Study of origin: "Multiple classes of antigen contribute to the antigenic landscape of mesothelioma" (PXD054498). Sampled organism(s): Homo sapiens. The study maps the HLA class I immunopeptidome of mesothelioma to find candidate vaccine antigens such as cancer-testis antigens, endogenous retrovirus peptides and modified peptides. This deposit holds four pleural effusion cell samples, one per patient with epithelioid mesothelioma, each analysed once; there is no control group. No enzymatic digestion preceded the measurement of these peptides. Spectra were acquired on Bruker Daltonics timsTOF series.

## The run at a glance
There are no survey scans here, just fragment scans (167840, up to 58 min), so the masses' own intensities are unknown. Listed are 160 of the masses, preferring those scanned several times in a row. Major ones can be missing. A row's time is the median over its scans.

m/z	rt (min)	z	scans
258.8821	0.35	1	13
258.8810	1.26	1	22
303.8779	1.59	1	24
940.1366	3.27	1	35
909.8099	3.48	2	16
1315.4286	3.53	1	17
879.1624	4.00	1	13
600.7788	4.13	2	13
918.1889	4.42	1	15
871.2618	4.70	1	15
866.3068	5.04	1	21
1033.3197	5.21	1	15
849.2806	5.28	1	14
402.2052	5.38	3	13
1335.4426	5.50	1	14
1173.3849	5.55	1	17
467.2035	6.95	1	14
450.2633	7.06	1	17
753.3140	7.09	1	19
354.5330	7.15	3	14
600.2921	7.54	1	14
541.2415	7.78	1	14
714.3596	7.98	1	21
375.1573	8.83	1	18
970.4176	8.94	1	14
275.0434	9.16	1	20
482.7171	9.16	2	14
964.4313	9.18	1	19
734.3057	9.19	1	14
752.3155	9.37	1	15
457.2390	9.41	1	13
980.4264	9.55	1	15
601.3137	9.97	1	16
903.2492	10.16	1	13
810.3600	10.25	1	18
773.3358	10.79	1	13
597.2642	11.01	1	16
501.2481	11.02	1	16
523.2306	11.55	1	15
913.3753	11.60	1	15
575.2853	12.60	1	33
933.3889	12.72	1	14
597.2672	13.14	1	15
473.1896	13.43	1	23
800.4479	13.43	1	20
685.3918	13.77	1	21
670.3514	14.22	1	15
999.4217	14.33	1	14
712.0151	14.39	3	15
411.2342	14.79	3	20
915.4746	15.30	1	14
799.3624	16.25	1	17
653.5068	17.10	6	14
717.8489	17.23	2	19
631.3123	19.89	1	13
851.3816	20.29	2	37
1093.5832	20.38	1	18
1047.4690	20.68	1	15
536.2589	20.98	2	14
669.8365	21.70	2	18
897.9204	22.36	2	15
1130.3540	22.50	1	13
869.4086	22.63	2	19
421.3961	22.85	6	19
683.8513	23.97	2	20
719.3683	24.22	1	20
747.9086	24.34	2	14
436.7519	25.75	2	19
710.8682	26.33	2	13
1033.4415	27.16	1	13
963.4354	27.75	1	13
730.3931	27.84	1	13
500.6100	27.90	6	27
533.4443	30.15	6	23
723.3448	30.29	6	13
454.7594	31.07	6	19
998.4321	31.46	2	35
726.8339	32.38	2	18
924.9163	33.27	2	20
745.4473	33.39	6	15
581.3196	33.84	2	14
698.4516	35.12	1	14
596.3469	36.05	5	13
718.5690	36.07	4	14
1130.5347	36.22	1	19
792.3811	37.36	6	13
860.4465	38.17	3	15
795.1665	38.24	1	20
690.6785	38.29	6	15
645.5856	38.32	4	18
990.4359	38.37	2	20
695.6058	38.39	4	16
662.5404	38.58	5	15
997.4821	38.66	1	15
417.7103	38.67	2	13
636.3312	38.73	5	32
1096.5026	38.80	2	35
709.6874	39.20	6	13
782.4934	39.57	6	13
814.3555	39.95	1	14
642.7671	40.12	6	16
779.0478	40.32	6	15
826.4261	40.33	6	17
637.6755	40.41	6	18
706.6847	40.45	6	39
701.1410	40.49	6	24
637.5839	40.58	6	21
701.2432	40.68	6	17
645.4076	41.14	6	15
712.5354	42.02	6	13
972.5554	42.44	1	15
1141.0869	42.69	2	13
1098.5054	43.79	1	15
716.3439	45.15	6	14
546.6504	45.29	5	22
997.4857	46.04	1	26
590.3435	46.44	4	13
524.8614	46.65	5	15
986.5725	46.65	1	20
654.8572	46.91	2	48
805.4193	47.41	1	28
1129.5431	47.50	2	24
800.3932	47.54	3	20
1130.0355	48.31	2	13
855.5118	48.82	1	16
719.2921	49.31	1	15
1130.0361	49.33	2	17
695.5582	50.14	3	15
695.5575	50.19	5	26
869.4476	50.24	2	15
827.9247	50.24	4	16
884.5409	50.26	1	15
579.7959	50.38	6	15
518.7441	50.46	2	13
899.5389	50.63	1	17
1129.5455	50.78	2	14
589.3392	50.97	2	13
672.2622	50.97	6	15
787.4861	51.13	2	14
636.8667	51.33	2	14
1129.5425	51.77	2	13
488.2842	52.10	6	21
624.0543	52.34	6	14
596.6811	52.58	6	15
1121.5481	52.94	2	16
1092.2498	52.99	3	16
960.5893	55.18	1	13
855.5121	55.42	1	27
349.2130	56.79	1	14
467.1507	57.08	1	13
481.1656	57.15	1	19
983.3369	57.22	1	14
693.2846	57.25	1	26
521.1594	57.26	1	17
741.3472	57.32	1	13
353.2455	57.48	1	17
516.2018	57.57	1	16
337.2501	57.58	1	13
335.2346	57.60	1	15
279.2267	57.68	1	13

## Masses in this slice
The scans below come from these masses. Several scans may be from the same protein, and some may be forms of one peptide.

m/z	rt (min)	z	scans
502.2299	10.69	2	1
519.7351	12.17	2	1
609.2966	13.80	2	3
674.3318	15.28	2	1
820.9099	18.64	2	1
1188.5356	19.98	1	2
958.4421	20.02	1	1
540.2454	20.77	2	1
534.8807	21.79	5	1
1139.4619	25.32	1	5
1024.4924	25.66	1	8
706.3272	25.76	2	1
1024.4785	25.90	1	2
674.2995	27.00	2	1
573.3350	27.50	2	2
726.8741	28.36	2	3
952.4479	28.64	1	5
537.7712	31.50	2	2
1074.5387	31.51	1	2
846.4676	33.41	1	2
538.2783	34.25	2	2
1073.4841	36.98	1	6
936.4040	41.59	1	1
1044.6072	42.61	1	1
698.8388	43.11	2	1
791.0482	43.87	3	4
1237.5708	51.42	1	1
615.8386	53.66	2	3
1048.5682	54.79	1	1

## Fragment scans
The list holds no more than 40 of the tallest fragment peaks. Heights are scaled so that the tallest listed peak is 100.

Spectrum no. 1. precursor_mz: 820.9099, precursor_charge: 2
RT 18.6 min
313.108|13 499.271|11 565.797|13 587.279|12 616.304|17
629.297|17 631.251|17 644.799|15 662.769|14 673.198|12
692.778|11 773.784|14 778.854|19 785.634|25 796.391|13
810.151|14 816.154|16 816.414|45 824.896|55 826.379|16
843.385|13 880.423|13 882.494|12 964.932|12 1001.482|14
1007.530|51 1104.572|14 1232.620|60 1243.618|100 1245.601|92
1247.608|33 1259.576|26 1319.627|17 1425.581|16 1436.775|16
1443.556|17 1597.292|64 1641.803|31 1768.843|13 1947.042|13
Leading candidate: no reliable match

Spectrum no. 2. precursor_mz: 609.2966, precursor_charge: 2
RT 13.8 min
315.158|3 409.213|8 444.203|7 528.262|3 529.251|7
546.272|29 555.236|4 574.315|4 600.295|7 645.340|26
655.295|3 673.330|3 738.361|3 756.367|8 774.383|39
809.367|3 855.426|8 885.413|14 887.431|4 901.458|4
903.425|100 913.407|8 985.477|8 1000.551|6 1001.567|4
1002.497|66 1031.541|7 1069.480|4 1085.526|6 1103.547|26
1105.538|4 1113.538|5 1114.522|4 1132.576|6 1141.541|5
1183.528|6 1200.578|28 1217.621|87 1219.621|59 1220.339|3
Leading candidate: NTVEEVHSRF
Conf.: 99%
Competing matches: none found
Protein: Leukocyte elastase inhibitor (SERPINB1, P30740)
Peak annotations: 315.16 (b(3)), 409.21 (y(3)), 444.20 (b(4)), 528.26 (y(4)-H2O), 529.25 (y(4)-NH3), 546.27 (y(4)), 555.24 (b(5)-H2O), 600.30 (precursor-H2O++), 645.34 (y(5)), 655.30 (b(6)-NH3), 756.37 (y(6)-H2O), 774.38 (y(6)), 809.37 (b(7)), 885.41 (y(7)-H2O), 903.43 (y(7)), 985.48 (y(8)-NH3), 1002.50 (y(8)), 1085.53 (y(9)-H2O), 1103.55 (y(9))

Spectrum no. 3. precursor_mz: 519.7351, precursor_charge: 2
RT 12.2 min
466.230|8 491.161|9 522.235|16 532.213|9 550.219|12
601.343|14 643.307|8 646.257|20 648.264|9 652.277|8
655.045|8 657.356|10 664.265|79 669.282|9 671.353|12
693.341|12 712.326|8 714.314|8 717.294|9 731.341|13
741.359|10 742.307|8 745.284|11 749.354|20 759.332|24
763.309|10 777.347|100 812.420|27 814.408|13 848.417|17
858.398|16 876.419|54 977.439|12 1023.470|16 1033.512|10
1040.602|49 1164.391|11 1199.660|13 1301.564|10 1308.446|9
Leading candidate: unidentified

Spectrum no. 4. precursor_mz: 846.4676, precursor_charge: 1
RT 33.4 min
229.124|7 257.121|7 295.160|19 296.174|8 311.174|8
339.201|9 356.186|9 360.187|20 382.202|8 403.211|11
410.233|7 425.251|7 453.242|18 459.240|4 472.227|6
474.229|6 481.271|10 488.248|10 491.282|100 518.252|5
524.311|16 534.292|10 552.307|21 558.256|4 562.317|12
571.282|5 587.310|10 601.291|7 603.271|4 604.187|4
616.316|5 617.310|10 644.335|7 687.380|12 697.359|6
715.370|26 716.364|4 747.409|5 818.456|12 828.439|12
Leading candidate: VGAGAPVYL
Conf.: 99%
Competing matches: none found
Protein: Histone H2A type 1-B/E (H2AC4, P04908) (or a close relative)
Peak annotations: 257.12 (int GAGA), 295.16 (y(2)), 356.19 (b(5)), 360.19 (int PVY), 425.25 (a(6)), 453.24 (b(6)), 491.28 (y(4)), 524.31 (a(7)), 534.29 (b(7)-H2O), 552.31 (b(7)), 562.32 (y(5)), 687.38 (a(8)), 697.36 (b(8)-H2O), 715.37 (b(8)), 716.36 (b(8) 13C), 828.44 (precursor-H2O)

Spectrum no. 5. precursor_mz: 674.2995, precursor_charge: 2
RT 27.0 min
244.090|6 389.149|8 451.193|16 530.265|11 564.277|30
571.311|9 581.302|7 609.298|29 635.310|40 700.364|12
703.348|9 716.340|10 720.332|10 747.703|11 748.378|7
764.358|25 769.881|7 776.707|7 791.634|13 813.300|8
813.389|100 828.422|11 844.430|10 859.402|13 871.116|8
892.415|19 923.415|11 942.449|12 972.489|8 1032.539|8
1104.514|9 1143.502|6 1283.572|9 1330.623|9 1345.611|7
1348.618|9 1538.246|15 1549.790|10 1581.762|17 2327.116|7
Leading candidate: ENYQPKYGYW
Conf.: 99%
Competing matches: none found
Protein: Tripartite motif-containing protein 5 (TRIM5, Q9C035)
Peak annotations: 244.09 (b(2)), 389.15 (b(3)-H2O), 609.30 (int PKYGY), 716.34 (y(5)), 813.39 (y(6)), 923.42 (b(7)), 1104.51 (y(8)), 1143.50 (b(9))

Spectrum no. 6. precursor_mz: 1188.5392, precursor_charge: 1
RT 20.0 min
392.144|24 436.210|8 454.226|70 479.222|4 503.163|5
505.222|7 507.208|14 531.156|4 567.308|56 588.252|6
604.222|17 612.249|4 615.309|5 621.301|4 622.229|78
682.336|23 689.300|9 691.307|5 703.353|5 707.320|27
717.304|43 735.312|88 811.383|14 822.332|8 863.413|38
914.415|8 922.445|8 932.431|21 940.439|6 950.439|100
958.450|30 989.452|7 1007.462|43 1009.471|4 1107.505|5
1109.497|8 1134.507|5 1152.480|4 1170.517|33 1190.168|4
Leading candidate: TEFEDIKSGY
Conf.: 99%
Competing matches: none found
Protein: Protein SET (SET, Q01105) (or a close relative)
Peak annotations: 392.14 (int FED), 436.21 (y(4)-H2O), 454.23 (y(4)), 505.22 (int FEDI), 507.21 (b(4)), 567.31 (y(5)), 604.22 (b(5)-H2O), 622.23 (b(5)), 682.34 (y(6)), 707.32 (a(6)), 717.30 (b(6)-H2O), 735.31 (b(6)), 811.38 (y(7)), 863.41 (b(7)), 922.45 (a(8)), 932.43 (b(8)-H2O), 940.44 (y(8)-H2O), 950.44 (b(8)), 958.45 (y(8)), 989.45 (b(9)-H2O), 1007.46 (b(9)), 1170.52 (precursor-H2O)

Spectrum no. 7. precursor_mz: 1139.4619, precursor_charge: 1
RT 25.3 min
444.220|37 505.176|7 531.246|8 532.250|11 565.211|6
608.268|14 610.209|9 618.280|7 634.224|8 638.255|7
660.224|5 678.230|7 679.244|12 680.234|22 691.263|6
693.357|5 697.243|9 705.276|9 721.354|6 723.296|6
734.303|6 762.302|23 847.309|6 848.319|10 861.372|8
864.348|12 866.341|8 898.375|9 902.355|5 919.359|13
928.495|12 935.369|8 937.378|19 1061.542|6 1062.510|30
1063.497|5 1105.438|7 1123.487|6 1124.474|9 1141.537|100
Leading candidate: NEYDSSPAAW
Conf.: 99%
Competing matches: none found
Protein: ATP-dependent DNA helicase Q1 (RECQL, P46063)
Peak annotations: 444.22 (y(4)), 531.25 (y(5)), 618.28 (y(6)), 678.23 (b(6)-H2O), 847.31 (b(8)-NH3), 864.35 (b(8)), 935.37 (b(9))

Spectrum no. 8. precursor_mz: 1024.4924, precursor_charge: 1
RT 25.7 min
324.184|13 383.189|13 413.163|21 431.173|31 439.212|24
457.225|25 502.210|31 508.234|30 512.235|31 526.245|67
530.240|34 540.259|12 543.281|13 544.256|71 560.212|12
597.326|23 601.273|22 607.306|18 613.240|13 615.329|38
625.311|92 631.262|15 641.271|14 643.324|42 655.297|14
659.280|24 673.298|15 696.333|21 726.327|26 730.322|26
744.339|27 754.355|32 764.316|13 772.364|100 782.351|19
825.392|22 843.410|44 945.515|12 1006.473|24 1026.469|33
Leading candidate: EIVDSVEAY
Conf.: 90%
Competing matches: none found
Protein: Phosphoglucomutase-1 (PGM1, P36871)
Peak annotations: 431.17 (int DSVE), 439.21 (b(4)-H2O), 457.23 (b(4)), 526.25 (b(5)-H2O), 544.26 (b(5)), 615.33 (a(6)), 625.31 (b(6)-H2O), 643.32 (b(6)), 754.36 (b(7)-H2O), 772.36 (b(7)), 782.35 (y(7)), 825.39 (b(8)-H2O), 1006.47 (precursor-H2O)

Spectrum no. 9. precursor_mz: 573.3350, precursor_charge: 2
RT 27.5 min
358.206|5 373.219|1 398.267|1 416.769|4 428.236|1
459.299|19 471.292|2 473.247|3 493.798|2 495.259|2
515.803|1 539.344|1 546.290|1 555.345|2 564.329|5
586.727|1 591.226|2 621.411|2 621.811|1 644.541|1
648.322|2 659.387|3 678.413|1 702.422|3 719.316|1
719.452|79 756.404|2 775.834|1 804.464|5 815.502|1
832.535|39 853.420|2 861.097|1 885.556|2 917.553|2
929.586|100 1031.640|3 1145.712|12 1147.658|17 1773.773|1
Leading candidate: DTPLFIGKVR
Conf.: 90%
Competing matches: none found
Protein: Structural maintenance of chromosomes flexible hinge domain-containing protein 1 (SMCHD1, A6NHR9)
Peak annotations: 358.21 (int PLF), 398.27 (int IGKV), 416.77 (y(7)++), 428.24 (b(8)-NH3++), 459.30 (y(4)), 471.29 (int PLFI), 564.33 (precursor-H2O++), 702.42 (y(6)-NH3), 719.45 (y(6)), 815.50 (y(7)-NH3), 832.54 (y(7)), 929.59 (y(8))

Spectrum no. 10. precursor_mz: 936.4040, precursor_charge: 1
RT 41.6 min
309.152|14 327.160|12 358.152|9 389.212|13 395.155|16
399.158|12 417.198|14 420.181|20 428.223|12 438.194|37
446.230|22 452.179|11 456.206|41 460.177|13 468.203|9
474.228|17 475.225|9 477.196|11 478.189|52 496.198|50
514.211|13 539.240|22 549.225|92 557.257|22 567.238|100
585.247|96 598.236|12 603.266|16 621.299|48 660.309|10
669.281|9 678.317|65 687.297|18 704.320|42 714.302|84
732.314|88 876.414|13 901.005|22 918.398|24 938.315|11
Leading candidate: EEGPTAFW
Conf.: 99%
Competing matches: none found
Protein: Mitochondrial thiamine pyrophosphate carrier (SLC25A19, Q9HC21)
Peak annotations: 327.16 (int GPTA), 395.16 (b(4)-H2O), 496.20 (b(5)-H2O), 514.21 (b(5)), 557.26 (a(6)), 567.24 (b(6)-H2O), 585.25 (b(6)), 621.30 (y(5)), 660.31 (y(6)-H2O), 678.32 (y(6)), 704.32 (a(7)), 714.30 (b(7)-H2O), 732.31 (b(7)), 918.40 (precursor-H2O)

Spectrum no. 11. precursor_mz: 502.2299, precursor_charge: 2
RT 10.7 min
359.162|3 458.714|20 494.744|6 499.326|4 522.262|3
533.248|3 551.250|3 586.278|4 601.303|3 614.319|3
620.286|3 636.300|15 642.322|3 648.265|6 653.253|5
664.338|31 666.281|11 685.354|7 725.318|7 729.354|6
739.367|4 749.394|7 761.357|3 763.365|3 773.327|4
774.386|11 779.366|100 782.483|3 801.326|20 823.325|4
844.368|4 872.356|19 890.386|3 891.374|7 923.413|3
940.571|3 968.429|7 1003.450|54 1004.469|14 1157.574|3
Leading candidate: SHDSRSMAL
Conf.: 99%
Competing matches: none found
Protein: Pyrin and HIN domain-containing protein 1 (PYHIN1, Q6K0P9)
Peak annotations: 359.16 (int DSR), 458.71 (y(8)++), 653.25 (b(6)-NH3), 664.34 (y(6)), 761.36 (y(7)-H2O), 773.33 (a(7)), 779.37 (y(7)), 801.33 (b(7)), 844.37 (a(8)), 872.36 (b(8)), 1003.45 (precursor), 1004.47 (precursor 13C)

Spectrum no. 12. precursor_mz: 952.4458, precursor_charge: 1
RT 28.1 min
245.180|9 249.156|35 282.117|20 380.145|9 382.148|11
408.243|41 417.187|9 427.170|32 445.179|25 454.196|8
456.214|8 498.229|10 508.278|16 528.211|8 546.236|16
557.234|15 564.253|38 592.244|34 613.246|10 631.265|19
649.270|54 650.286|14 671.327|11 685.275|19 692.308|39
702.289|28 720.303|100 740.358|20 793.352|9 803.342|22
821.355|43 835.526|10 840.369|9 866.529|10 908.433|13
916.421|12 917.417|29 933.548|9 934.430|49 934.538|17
Leading candidate: GHSYFGATL
Conf.: 99%
Competing matches: none found
Protein: Very long chain fatty acid elongase 5 (ELOVL5, Q9NYP7)
Peak annotations: 282.12 (b(3)), 417.19 (a(4)), 427.17 (b(4)-H2O), 445.18 (b(4)), 508.28 (y(5)), 564.25 (a(5)), 592.24 (b(5)), 631.27 (b(6)-H2O), 649.27 (b(6)), 671.33 (y(6)), 692.31 (a(7)), 702.29 (b(7)-H2O), 720.30 (b(7)), 740.36 (y(7)-H2O), 793.35 (a(8)), 803.34 (b(8)-H2O), 821.36 (b(8)), 934.43 (precursor-H2O)

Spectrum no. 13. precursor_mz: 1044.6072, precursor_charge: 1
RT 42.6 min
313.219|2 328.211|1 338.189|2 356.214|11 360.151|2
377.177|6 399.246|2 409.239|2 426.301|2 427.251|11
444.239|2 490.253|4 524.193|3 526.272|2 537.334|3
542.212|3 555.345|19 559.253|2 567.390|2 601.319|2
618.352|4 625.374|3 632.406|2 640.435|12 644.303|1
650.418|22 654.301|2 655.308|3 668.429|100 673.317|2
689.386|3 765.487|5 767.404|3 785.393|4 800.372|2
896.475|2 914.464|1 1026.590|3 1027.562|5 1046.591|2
Leading candidate: ELIAKIPNF
Conf.: 99%
Competing matches: none found
Protein: Protein SET (SET, Q01105) (or a close relative)
Peak annotations: 313.22 (int IAK), 356.21 (b(3)), 377.18 (y(3)), 409.24 (b(4)-H2O), 426.30 (int LIAK), 427.25 (b(4)), 490.25 (y(4)), 537.33 (b(5)-H2O), 555.35 (b(5)), 601.32 (y(5)-NH3), 618.35 (y(5)), 640.44 (a(6)), 650.42 (b(6)-H2O), 668.43 (b(6)), 689.39 (y(6)), 765.49 (b(7)), 1026.59 (precursor-H2O), 1027.56 (precursor-NH3)

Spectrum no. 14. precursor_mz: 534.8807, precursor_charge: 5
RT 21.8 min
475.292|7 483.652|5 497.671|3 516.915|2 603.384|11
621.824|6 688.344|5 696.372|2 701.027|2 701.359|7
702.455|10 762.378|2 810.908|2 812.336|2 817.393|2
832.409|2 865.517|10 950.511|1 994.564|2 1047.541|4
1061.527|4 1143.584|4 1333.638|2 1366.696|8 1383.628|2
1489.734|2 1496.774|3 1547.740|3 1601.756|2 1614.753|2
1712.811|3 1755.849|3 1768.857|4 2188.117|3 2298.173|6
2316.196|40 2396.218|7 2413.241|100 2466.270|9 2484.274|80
Leading candidate: SVAPSKAREYSKEGWEYVKARTK
Conf.: 90%
Competing matches: none found
Protein: MICOS complex subunit MIC13 (MICOS13, Q5XKP0)
Peak annotations: 475.29 (y(4)), 603.38 (y(5)), 701.03 (y(17)+++), 702.46 (y(6)), 865.52 (y(7)), 994.56 (y(8)), 1366.70 (y(11)), 2298.17 (y(19)-H2O), 2316.20 (y(19)), 2396.22 (y(20)-NH3), 2413.24 (y(20)), 2466.27 (y(21)-H2O), 2484.27 (y(21))

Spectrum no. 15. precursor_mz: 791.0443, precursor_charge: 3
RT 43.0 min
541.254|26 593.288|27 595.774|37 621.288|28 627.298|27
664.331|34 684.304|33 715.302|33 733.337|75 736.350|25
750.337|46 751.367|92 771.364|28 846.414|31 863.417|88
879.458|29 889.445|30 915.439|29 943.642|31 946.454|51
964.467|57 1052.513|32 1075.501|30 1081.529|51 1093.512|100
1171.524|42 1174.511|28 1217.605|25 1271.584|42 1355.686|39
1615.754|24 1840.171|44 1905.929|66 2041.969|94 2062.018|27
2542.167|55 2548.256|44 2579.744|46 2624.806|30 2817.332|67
Leading candidate: no reliable match

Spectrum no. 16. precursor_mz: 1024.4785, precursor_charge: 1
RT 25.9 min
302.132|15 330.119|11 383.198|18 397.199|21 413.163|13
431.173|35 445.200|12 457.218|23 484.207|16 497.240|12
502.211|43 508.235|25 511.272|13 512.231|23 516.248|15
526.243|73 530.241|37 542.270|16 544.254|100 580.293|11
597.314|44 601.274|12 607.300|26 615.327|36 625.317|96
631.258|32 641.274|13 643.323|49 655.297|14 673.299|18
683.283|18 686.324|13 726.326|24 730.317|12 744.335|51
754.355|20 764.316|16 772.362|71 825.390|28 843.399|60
The same precursor as scan 8 and at about the same time. Recurring here: scan 8's b(4), b(5), b(6) and b(7).
Leading candidate: EIVDSVEAY
Conf.: 60%
Competing matches: ELSDVVEAY (prob. 35%)
More than one sequence is compatible with the scan.
Protein: Phosphoglucomutase-1 (PGM1, P36871), if the peptide is right
Peak annotations for the leading candidate: 302.13 (int VDS), 431.17 (int DSVE), 457.22 (b(4)), 526.24 (b(5)-H2O), 544.25 (b(5)), 615.33 (a(6)), 625.32 (b(6)-H2O), 643.32 (b(6)), 683.28 (y(6)), 754.36 (b(7)-H2O), 772.36 (b(7)), 825.39 (b(8)-H2O), 843.40 (b(8))

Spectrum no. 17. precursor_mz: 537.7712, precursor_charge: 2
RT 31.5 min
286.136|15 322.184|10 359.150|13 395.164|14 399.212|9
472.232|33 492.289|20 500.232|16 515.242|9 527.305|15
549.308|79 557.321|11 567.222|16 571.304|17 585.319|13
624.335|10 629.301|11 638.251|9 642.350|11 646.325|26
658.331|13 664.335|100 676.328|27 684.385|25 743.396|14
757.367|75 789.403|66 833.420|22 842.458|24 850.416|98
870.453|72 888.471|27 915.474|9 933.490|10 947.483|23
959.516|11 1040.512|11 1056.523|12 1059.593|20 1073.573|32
Leading candidate: GEVIKDDIW
Conf.: 99%
Competing matches: none found
Protein: Protein SET (SET, Q01105)
Peak annotations: 286.14 (b(3)), 359.15 (int KDD), 399.21 (b(4)), 472.23 (int IKDD), 527.31 (b(5)), 624.34 (b(6)-H2O), 642.35 (b(6)), 658.33 (y(5)-H2O), 676.33 (y(5)), 757.37 (b(7)), 789.40 (y(6)), 842.46 (a(8)), 870.45 (b(8)), 888.47 (y(7))

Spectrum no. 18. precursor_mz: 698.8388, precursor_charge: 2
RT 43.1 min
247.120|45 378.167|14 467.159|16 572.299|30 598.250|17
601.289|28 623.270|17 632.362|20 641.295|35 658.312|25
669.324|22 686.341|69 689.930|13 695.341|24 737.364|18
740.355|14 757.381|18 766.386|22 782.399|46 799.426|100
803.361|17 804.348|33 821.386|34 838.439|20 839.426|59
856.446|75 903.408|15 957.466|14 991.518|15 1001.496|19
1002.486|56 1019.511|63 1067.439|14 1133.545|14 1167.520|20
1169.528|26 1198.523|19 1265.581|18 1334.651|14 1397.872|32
Leading candidate: VVTGTNNLGYMDL
Conf.: 99%
Competing matches: none found
Protein: Cullin-associated NEDD8-dissociated protein 1 (CAND1, Q86VP6)
Peak annotations: 378.17 (y(3)), 467.16 (int GYMD), 572.30 (b(6)), 598.25 (y(5)), 686.34 (b(7)), 782.40 (b(8)-NH3), 799.43 (b(8)), 838.44 (b(9)-H2O), 839.43 (b(9)-NH3), 856.45 (b(9)), 991.52 (a(10)), 1001.50 (b(10)-H2O), 1002.49 (b(10)-NH3), 1019.51 (b(10)), 1198.52 (y(11)), 1265.58 (b(12))

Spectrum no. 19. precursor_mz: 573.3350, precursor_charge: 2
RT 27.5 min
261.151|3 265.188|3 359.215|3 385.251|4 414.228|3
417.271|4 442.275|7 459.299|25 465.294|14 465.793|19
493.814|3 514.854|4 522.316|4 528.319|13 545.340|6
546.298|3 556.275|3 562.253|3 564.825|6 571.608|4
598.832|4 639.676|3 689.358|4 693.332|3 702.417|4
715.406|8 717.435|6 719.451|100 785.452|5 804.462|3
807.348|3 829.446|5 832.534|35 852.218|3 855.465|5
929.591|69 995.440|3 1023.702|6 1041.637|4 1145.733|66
Same precursor as scan 9 and at about the same time. Shared peaks include scan 9's y(4), y(6), y(7) and y(8).
Leading candidate: DTPLFIGKVR
Conf.: 90%
Competing matches: none found
Protein: Structural maintenance of chromosomes flexible hinge domain-containing protein 1 (SMCHD1, A6NHR9)
Peak annotations: 385.25 (y(3)-NH3), 442.28 (y(4)-NH3), 459.30 (y(4)), 465.29 (y(8)++), 528.32 (int PLFIG), 556.28 (b(5)-H2O), 564.83 (precursor-NH3++), 702.42 (y(6)-NH3), 719.45 (y(6)), 832.53 (y(7)), 855.47 (b(8)-NH3), 929.59 (y(8))

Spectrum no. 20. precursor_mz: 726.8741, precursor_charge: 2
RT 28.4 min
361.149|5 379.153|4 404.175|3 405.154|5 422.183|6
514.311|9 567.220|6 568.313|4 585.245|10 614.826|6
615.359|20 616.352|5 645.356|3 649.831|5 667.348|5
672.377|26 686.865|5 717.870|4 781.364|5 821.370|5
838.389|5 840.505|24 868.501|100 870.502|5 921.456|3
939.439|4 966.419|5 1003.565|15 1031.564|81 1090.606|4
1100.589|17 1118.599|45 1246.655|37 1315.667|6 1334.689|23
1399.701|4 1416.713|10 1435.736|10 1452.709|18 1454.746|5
Leading candidate: LRMLTGPVYSQST
Conf.: 99%
Competing matches: none found
Protein: Cullin-associated NEDD8-dissociated protein 1 (CAND1, Q86VP6)
Peak annotations: 361.15 (int YSQ-H2O), 379.15 (int YSQ), 404.18 (y(4)-H2O), 405.15 (y(4)-NH3), 422.18 (y(4)), 514.31 (b(4)), 585.25 (y(5)), 614.83 (b(11)-H2O++), 615.36 (b(5)), 616.35 (b(5) 13C), 667.35 (b(12)++), 672.38 (b(6)), 717.87 (precursor-H2O++), 781.36 (y(7)), 821.37 (y(8)-NH3), 838.39 (y(8)), 840.51 (a(8)), 868.50 (b(8)), 939.44 (y(9)), 1003.57 (a(9)), 1031.56 (b(9)), 1090.61 (a(10)), 1100.59 (b(10)-H2O), 1118.60 (b(10)), 1246.66 (b(11)), 1315.67 (b(12)-H2O)

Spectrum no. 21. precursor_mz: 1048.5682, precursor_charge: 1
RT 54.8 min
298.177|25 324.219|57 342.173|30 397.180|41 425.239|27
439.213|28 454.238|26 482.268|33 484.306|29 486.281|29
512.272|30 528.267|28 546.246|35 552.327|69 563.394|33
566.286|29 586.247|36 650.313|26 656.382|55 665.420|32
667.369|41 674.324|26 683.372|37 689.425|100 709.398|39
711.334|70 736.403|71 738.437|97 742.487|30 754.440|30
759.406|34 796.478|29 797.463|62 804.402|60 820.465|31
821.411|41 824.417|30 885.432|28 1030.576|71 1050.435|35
Leading candidate: EVMPLLLAY
Conf.: 90%
Competing matches: none found
Protein: Importin-4 (IPO4, Q8TEX9)
Peak annotations: 439.21 (b(4)-H2O), 683.37 (b(6)), 689.43 (y(6)), 796.48 (b(7)), 820.47 (y(7)), 1030.58 (precursor-H2O)

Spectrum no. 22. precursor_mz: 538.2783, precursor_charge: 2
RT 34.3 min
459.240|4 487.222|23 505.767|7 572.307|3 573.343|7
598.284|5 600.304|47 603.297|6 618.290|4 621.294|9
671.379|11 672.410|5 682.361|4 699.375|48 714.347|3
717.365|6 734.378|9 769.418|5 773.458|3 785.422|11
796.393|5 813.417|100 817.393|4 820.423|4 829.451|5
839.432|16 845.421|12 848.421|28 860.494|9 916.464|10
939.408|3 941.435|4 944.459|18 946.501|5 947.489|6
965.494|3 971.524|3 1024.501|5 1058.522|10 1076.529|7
Leading candidate: TRNDIVNML
Conf.: 99%
Competing matches: none found
Protein: Ras-related protein Rab-18 (RAB18, Q9NP72)
Peak annotations: 487.22 (b(4)), 572.31 (y(5)-NH3), 600.30 (b(5)), 671.38 (a(6)), 699.38 (b(6)), 785.42 (a(7)), 796.39 (b(7)-NH3), 813.42 (b(7)), 916.46 (a(8)), 944.46 (b(8))

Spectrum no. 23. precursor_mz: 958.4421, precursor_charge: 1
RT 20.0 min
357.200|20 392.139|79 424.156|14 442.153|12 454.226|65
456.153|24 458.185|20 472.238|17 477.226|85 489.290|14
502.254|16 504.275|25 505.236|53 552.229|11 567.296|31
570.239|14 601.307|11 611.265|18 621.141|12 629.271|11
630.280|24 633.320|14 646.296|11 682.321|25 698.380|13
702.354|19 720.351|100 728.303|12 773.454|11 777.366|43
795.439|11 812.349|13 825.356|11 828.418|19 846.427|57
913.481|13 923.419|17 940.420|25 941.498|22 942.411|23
Relative to scan 6, the neutral mass is about 230.10 Da lighter. Shared peaks include scan 6's y(4), y(5) and y(6). Shifted by that mass: scan 6's b(5) to 392.14 (b(3) here), b(7) to 633.32 (b(5) here), b(8) to 720.35 (b(6) here), b(9) to 777.37 (b(7) here).
Leading candidate: FEDIKSGY
Conf.: 99%
Competing matches: none found
Protein: Protein SET (SET, Q01105) (or a close relative)
Peak annotations: 392.14 (b(3)), 454.23 (y(4)), 477.23 (a(4)), 505.24 (b(4)), 567.30 (y(5)), 633.32 (b(5)), 682.32 (y(6)), 702.35 (b(6)-H2O), 720.35 (b(6)), 777.37 (b(7)), 940.42 (precursor-H2O)

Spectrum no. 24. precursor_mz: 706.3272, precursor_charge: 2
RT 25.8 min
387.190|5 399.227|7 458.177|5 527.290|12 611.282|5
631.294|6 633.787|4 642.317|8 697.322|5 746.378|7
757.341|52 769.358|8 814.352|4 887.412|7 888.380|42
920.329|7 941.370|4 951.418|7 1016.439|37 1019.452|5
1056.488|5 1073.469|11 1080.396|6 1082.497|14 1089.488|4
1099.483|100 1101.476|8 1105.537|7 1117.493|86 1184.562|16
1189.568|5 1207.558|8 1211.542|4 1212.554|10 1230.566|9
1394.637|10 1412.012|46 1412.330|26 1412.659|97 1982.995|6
Leading candidate: REIQDDMQTLY
Conf.: 99%
Competing matches: none found
Protein: Structural maintenance of chromosomes flexible hinge domain-containing protein 1 (SMCHD1, A6NHR9)
Peak annotations: 399.23 (b(3)), 527.29 (b(4)), 642.32 (b(5)), 697.32 (precursor-H2O++), 757.34 (b(6)), 888.38 (b(7)), 1016.44 (b(8)), 1089.49 (a(9)), 1099.48 (b(9)-H2O), 1117.49 (b(9)), 1212.55 (b(10)-H2O), 1230.57 (b(10))

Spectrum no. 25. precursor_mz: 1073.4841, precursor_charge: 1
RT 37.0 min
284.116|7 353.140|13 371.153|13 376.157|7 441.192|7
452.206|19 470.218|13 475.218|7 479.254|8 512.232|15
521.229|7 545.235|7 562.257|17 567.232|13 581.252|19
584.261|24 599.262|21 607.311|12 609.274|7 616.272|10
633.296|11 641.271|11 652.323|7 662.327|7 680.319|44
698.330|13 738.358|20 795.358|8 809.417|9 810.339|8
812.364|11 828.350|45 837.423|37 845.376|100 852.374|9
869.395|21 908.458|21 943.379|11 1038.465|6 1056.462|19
Leading candidate: DLPDASVNGW
Conf.: 99%
Competing matches: none found
Protein: V-type proton ATPase 116 kDa subunit a 3 (TCIRG1, Q13488)
Peak annotations: 371.15 (int PDAS), 376.16 (y(3)), 441.19 (b(4)), 470.22 (int PDASV), 475.22 (y(4)), 512.23 (b(5)), 545.24 (y(5)-NH3), 562.26 (y(5)), 581.25 (b(6)-H2O), 584.26 (int PDASVN), 599.26 (b(6)), 616.27 (y(6)-NH3), 633.30 (y(6)), 680.32 (b(7)-H2O), 698.33 (b(7)), 795.36 (b(8)-NH3), 812.36 (b(8)), 828.35 (y(8)-NH3), 845.38 (y(8)), 852.37 (b(9)-NH3), 869.40 (b(9)), 1056.46 (precursor-NH3)

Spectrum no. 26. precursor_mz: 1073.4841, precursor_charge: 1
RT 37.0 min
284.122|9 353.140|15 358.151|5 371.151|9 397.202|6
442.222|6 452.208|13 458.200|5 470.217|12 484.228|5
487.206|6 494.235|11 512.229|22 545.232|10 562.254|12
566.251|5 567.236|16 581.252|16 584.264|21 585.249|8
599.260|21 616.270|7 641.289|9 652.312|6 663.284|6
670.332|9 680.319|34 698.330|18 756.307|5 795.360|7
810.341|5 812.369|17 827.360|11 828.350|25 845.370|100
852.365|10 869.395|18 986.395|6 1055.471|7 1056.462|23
Same precursor as scan 25 and at about the same time. Recurring here: scan 25's b(5), b(6), b(7), b(8), b(9), y(5) and y(8).
Leading candidate: DLPDASVNGW
Conf.: 99%
Competing matches: none found
Protein: V-type proton ATPase 116 kDa subunit a 3 (TCIRG1, Q13488)
Peak annotations: 284.12 (int PDA), 358.15 (y(3)-H2O), 371.15 (int PDAS), 397.20 (int LPDA), 470.22 (int PDASV), 484.23 (a(5)), 512.23 (b(5)), 545.23 (y(5)-NH3), 562.25 (y(5)), 581.25 (b(6)-H2O), 584.26 (int PDASVN), 599.26 (b(6)), 616.27 (y(6)-NH3), 670.33 (a(7)), 680.32 (b(7)-H2O), 698.33 (b(7)), 812.37 (b(8)), 827.36 (y(8)-H2O), 828.35 (y(8)-NH3), 845.37 (y(8)), 852.37 (b(9)-NH3), 869.40 (b(9)), 1055.47 (precursor-H2O)

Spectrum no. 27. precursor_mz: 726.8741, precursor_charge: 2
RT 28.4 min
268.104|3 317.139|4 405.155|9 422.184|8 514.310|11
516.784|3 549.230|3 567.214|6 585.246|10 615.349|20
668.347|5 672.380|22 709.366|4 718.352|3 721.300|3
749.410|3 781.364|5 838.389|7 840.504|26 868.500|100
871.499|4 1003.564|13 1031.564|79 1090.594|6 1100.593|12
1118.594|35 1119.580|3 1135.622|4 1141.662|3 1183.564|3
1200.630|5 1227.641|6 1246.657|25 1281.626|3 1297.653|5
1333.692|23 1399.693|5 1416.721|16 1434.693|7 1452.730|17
Same precursor as scan 20 and at about the same time. Recurring here: that scan's b(8), b(9), b(10), b(11), y(4), y(5), y(7) and y(8).
Leading candidate: LRMLTGPVYSQST
Conf.: 99%
Competing matches: none found
Protein: Cullin-associated NEDD8-dissociated protein 1 (CAND1, Q86VP6)
Peak annotations: 317.14 (y(3)-H2O), 405.16 (y(4)-NH3), 422.18 (y(4)), 514.31 (b(4)), 585.25 (y(5)), 672.38 (b(6)), 718.35 (precursor-NH3++), 781.36 (y(7)), 838.39 (y(8)), 840.50 (a(8)), 868.50 (b(8)), 1003.56 (a(9)), 1031.56 (b(9)), 1090.59 (a(10)), 1100.59 (b(10)-H2O), 1118.59 (b(10)), 1119.58 (b(10) 13C), 1183.56 (y(11)), 1246.66 (b(11)), 1333.69 (b(12)), 1452.73 (precursor)

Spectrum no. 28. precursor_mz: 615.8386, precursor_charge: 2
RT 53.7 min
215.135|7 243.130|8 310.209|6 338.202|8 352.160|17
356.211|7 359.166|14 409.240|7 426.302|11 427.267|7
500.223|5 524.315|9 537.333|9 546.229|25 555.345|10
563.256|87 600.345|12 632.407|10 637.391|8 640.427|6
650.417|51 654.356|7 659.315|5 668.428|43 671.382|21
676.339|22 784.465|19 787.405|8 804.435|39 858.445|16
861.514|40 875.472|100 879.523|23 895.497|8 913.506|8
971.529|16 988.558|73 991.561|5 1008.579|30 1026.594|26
Relative to scan 13, this peptide measures about 186.06 Da heavier. Recurring here: scan 13's b(3), b(5) and b(6).
Leading candidate: ELIAKIPNFW
Conf.: 99%
Competing matches: none found
Protein: Protein SET (SET, Q01105)
Peak annotations: 215.14 (a(2)), 243.13 (b(2)), 338.20 (b(3)-H2O), 352.16 (y(2)), 356.21 (b(3)), 359.17 (int PNF), 409.24 (b(4)-H2O), 426.30 (int LIAK), 537.33 (b(5)-H2O), 546.23 (y(4)-NH3), 555.35 (b(5)), 563.26 (y(4)), 640.43 (a(6)), 650.42 (b(6)-H2O), 659.32 (y(5)-NH3), 668.43 (b(6)), 676.34 (y(5)), 787.41 (y(6)-NH3), 804.44 (y(6)), 858.45 (y(7)-NH3), 861.51 (b(8)-H2O), 875.47 (y(7)), 879.52 (b(8)), 971.53 (y(8)-NH3), 988.56 (y(8)), 1008.58 (b(9)-H2O), 1026.59 (b(9))

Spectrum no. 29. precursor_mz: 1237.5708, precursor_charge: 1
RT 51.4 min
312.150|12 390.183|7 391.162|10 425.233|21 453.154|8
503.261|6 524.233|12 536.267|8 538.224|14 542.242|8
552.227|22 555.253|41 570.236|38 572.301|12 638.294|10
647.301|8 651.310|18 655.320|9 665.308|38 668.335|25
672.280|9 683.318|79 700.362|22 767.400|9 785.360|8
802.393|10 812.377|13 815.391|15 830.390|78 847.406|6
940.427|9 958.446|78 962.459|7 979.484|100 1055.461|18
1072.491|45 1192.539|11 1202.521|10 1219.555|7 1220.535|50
Leading candidate: EEPDVIFQNF
Conf.: 99%
Competing matches: none found
Protein: TRAF-type zinc finger domain-containing protein 1 (TRAFD1, O14545)
Peak annotations: 312.15 (int PDV), 425.23 (int PDVI), 503.26 (int IFQN), 542.24 (a(5)), 552.23 (b(5)-H2O), 555.25 (y(4)), 570.24 (b(5)), 572.30 (int PDVIF), 651.31 (y(5)-NH3), 655.32 (a(6)), 665.31 (b(6)-H2O), 668.34 (y(5)), 683.32 (b(6)), 700.36 (int PDVIFQ), 767.40 (y(6)), 802.39 (a(7)), 812.38 (b(7)-H2O), 830.39 (b(7)), 940.43 (b(8)-H2O), 958.45 (b(8)), 962.46 (y(8)-NH3), 979.48 (y(8)), 1055.46 (b(9)-NH3), 1072.49 (b(9)), 1219.56 (precursor-H2O), 1220.54 (precursor-NH3)

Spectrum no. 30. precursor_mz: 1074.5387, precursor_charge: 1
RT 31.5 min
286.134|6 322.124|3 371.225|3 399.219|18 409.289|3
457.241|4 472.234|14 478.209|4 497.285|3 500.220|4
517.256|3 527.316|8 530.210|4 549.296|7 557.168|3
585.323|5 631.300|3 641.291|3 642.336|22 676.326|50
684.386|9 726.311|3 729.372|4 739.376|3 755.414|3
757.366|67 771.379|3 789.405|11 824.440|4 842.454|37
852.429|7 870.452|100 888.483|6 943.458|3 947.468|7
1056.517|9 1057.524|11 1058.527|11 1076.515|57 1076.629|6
The same neutral mass as scan 17, in a different charge state and at about the same time. Recurring here: scan 17's b(4), b(5), b(6), b(7), b(8), y(5), y(6) and y(7).
Leading candidate: GEVIKDDIW
Conf.: 99%
Competing matches: none found
Protein: Protein SET (SET, Q01105)
Peak annotations: 286.13 (b(3)), 371.23 (a(4)), 399.22 (b(4)), 472.23 (int IKDD), 527.32 (b(5)), 530.21 (y(4)-H2O), 642.34 (b(6)), 676.33 (y(5)), 729.37 (a(7)), 757.37 (b(7)), 789.41 (y(6)), 842.45 (a(8)), 852.43 (b(8)-H2O), 870.45 (b(8)), 888.48 (y(7)), 1056.52 (precursor-H2O), 1057.52 (precursor-NH3), 1058.53 (precursor-NH3 13C)

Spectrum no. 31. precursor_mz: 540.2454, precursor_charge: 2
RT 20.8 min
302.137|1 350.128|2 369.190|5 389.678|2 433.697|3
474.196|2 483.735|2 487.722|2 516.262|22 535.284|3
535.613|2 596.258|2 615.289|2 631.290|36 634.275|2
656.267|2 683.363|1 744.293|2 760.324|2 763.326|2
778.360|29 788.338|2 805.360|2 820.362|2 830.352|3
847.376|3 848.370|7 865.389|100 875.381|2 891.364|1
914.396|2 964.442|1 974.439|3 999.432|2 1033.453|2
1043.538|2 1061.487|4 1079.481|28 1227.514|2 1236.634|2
Leading candidate: DVSFDFHGR
Conf.: 99%
Competing matches: none found
Protein: Nucleoporin SEH1 (SEH1L, Q96EE3)
Peak annotations: 302.14 (b(3)), 350.13 (int SFD), 369.19 (y(3)), 389.68 (y(6)++), 516.26 (y(4)), 631.29 (y(5)), 760.32 (y(6)-H2O), 778.36 (y(6)), 820.36 (a(7)), 830.35 (b(7)-H2O), 847.38 (y(7)-H2O), 848.37 (b(7)), 865.39 (y(7)), 964.44 (y(8)), 1079.48 (precursor)

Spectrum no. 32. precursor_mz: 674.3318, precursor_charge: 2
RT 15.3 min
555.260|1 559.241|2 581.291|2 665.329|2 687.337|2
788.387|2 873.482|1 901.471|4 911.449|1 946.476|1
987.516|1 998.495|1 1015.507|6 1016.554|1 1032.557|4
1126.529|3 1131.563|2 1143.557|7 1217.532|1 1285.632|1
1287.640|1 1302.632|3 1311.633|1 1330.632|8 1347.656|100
Leading candidate: SEDARKTINQW
Conf.: 99%
Competing matches: none found
Protein: Leukocyte elastase inhibitor (SERPINB1, P30740)
Peak annotations: 559.24 (b(5)), 665.33 (precursor-H2O++), 687.34 (b(6)), 788.39 (b(7)), 873.48 (a(8)), 901.47 (b(8)), 987.52 (a(9)), 998.50 (b(9)-NH3), 1015.51 (b(9)), 1016.55 (y(8)), 1126.53 (b(10)-NH3), 1131.56 (y(9)), 1143.56 (b(10)), 1347.66 (precursor)

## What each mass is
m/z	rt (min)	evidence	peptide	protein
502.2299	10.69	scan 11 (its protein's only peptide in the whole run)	SHDSRSMAL	PYHIN1 (rests on one peptide)
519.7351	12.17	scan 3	not assigned	-
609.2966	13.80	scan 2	NTVEEVHSRF	SERPINB1
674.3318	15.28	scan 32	SEDARKTINQW	SERPINB1
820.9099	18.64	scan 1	not assigned	-
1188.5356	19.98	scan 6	TEFEDIKSGY	SET (or a close relative)
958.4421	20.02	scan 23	FEDIKSGY	SET (or a close relative)
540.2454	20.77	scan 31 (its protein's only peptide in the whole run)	DVSFDFHGR	SEH1L (rests on one peptide)
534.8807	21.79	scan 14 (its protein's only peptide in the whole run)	SVAPSKAREYSKEGWEYVKARTK	MICOS13 (rests on one peptide)
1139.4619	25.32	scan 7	NEYDSSPAAW	RECQL
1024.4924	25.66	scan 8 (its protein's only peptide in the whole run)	EIVDSVEAY	PGM1 (rests on one peptide)
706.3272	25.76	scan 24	REIQDDMQTLY	SMCHD1
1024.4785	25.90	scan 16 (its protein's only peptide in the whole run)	EIVDSVEAY (uncertain)	PGM1, if the peptide is right (rests on one peptide)
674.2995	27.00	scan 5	ENYQPKYGYW	TRIM5
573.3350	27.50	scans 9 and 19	DTPLFIGKVR	SMCHD1
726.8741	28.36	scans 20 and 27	LRMLTGPVYSQST	CAND1
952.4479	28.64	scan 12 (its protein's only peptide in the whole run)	GHSYFGATL	ELOVL5 (rests on one peptide)
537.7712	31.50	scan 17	GEVIKDDIW	SET
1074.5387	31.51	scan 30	GEVIKDDIW	SET
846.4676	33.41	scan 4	VGAGAPVYL	H2AC4 (or a close relative)
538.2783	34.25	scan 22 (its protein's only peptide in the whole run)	TRNDIVNML	RAB18 (rests on one peptide)
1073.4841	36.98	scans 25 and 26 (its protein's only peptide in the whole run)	DLPDASVNGW	TCIRG1 (rests on one peptide)
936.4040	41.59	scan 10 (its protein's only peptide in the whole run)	EEGPTAFW	SLC25A19 (rests on one peptide)
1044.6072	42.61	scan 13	ELIAKIPNF	SET (or a close relative)
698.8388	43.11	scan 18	VVTGTNNLGYMDL	CAND1
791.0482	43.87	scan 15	not assigned	-
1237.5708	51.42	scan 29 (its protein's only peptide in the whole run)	EEPDVIFQNF	TRAFD1 (rests on one peptide)
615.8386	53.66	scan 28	ELIAKIPNFW	SET
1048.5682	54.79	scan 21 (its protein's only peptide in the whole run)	EVMPLLLAY	IPO4 (rests on one peptide)

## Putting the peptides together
- Scans 2 and 32: 2 peptides of Leukocyte elastase inhibitor (SERPINB1, P30740). These scans cover residues 61-70 and 125-135 of its 379 residues.
- Scans 6, 13, 17, 23, 28 and 30: 5 peptides of Protein SET (SET, Q01105). These scans cover residues 86-95, 126-135 and 218-226 of its 290 residues. 3 of the peptides could also come from a close relative.
- Scans 9, 19 and 24: 2 peptides of Structural maintenance of chromosomes flexible hinge domain-containing protein 1 (SMCHD1, A6NHR9). These scans cover residues 393-403 and 1550-1559 of its 2005 residues.
- Scans 18, 20 and 27: 2 peptides of Cullin-associated NEDD8-dissociated protein 1 (CAND1, Q86VP6). These scans cover residues 763-788 of its 1230 residues.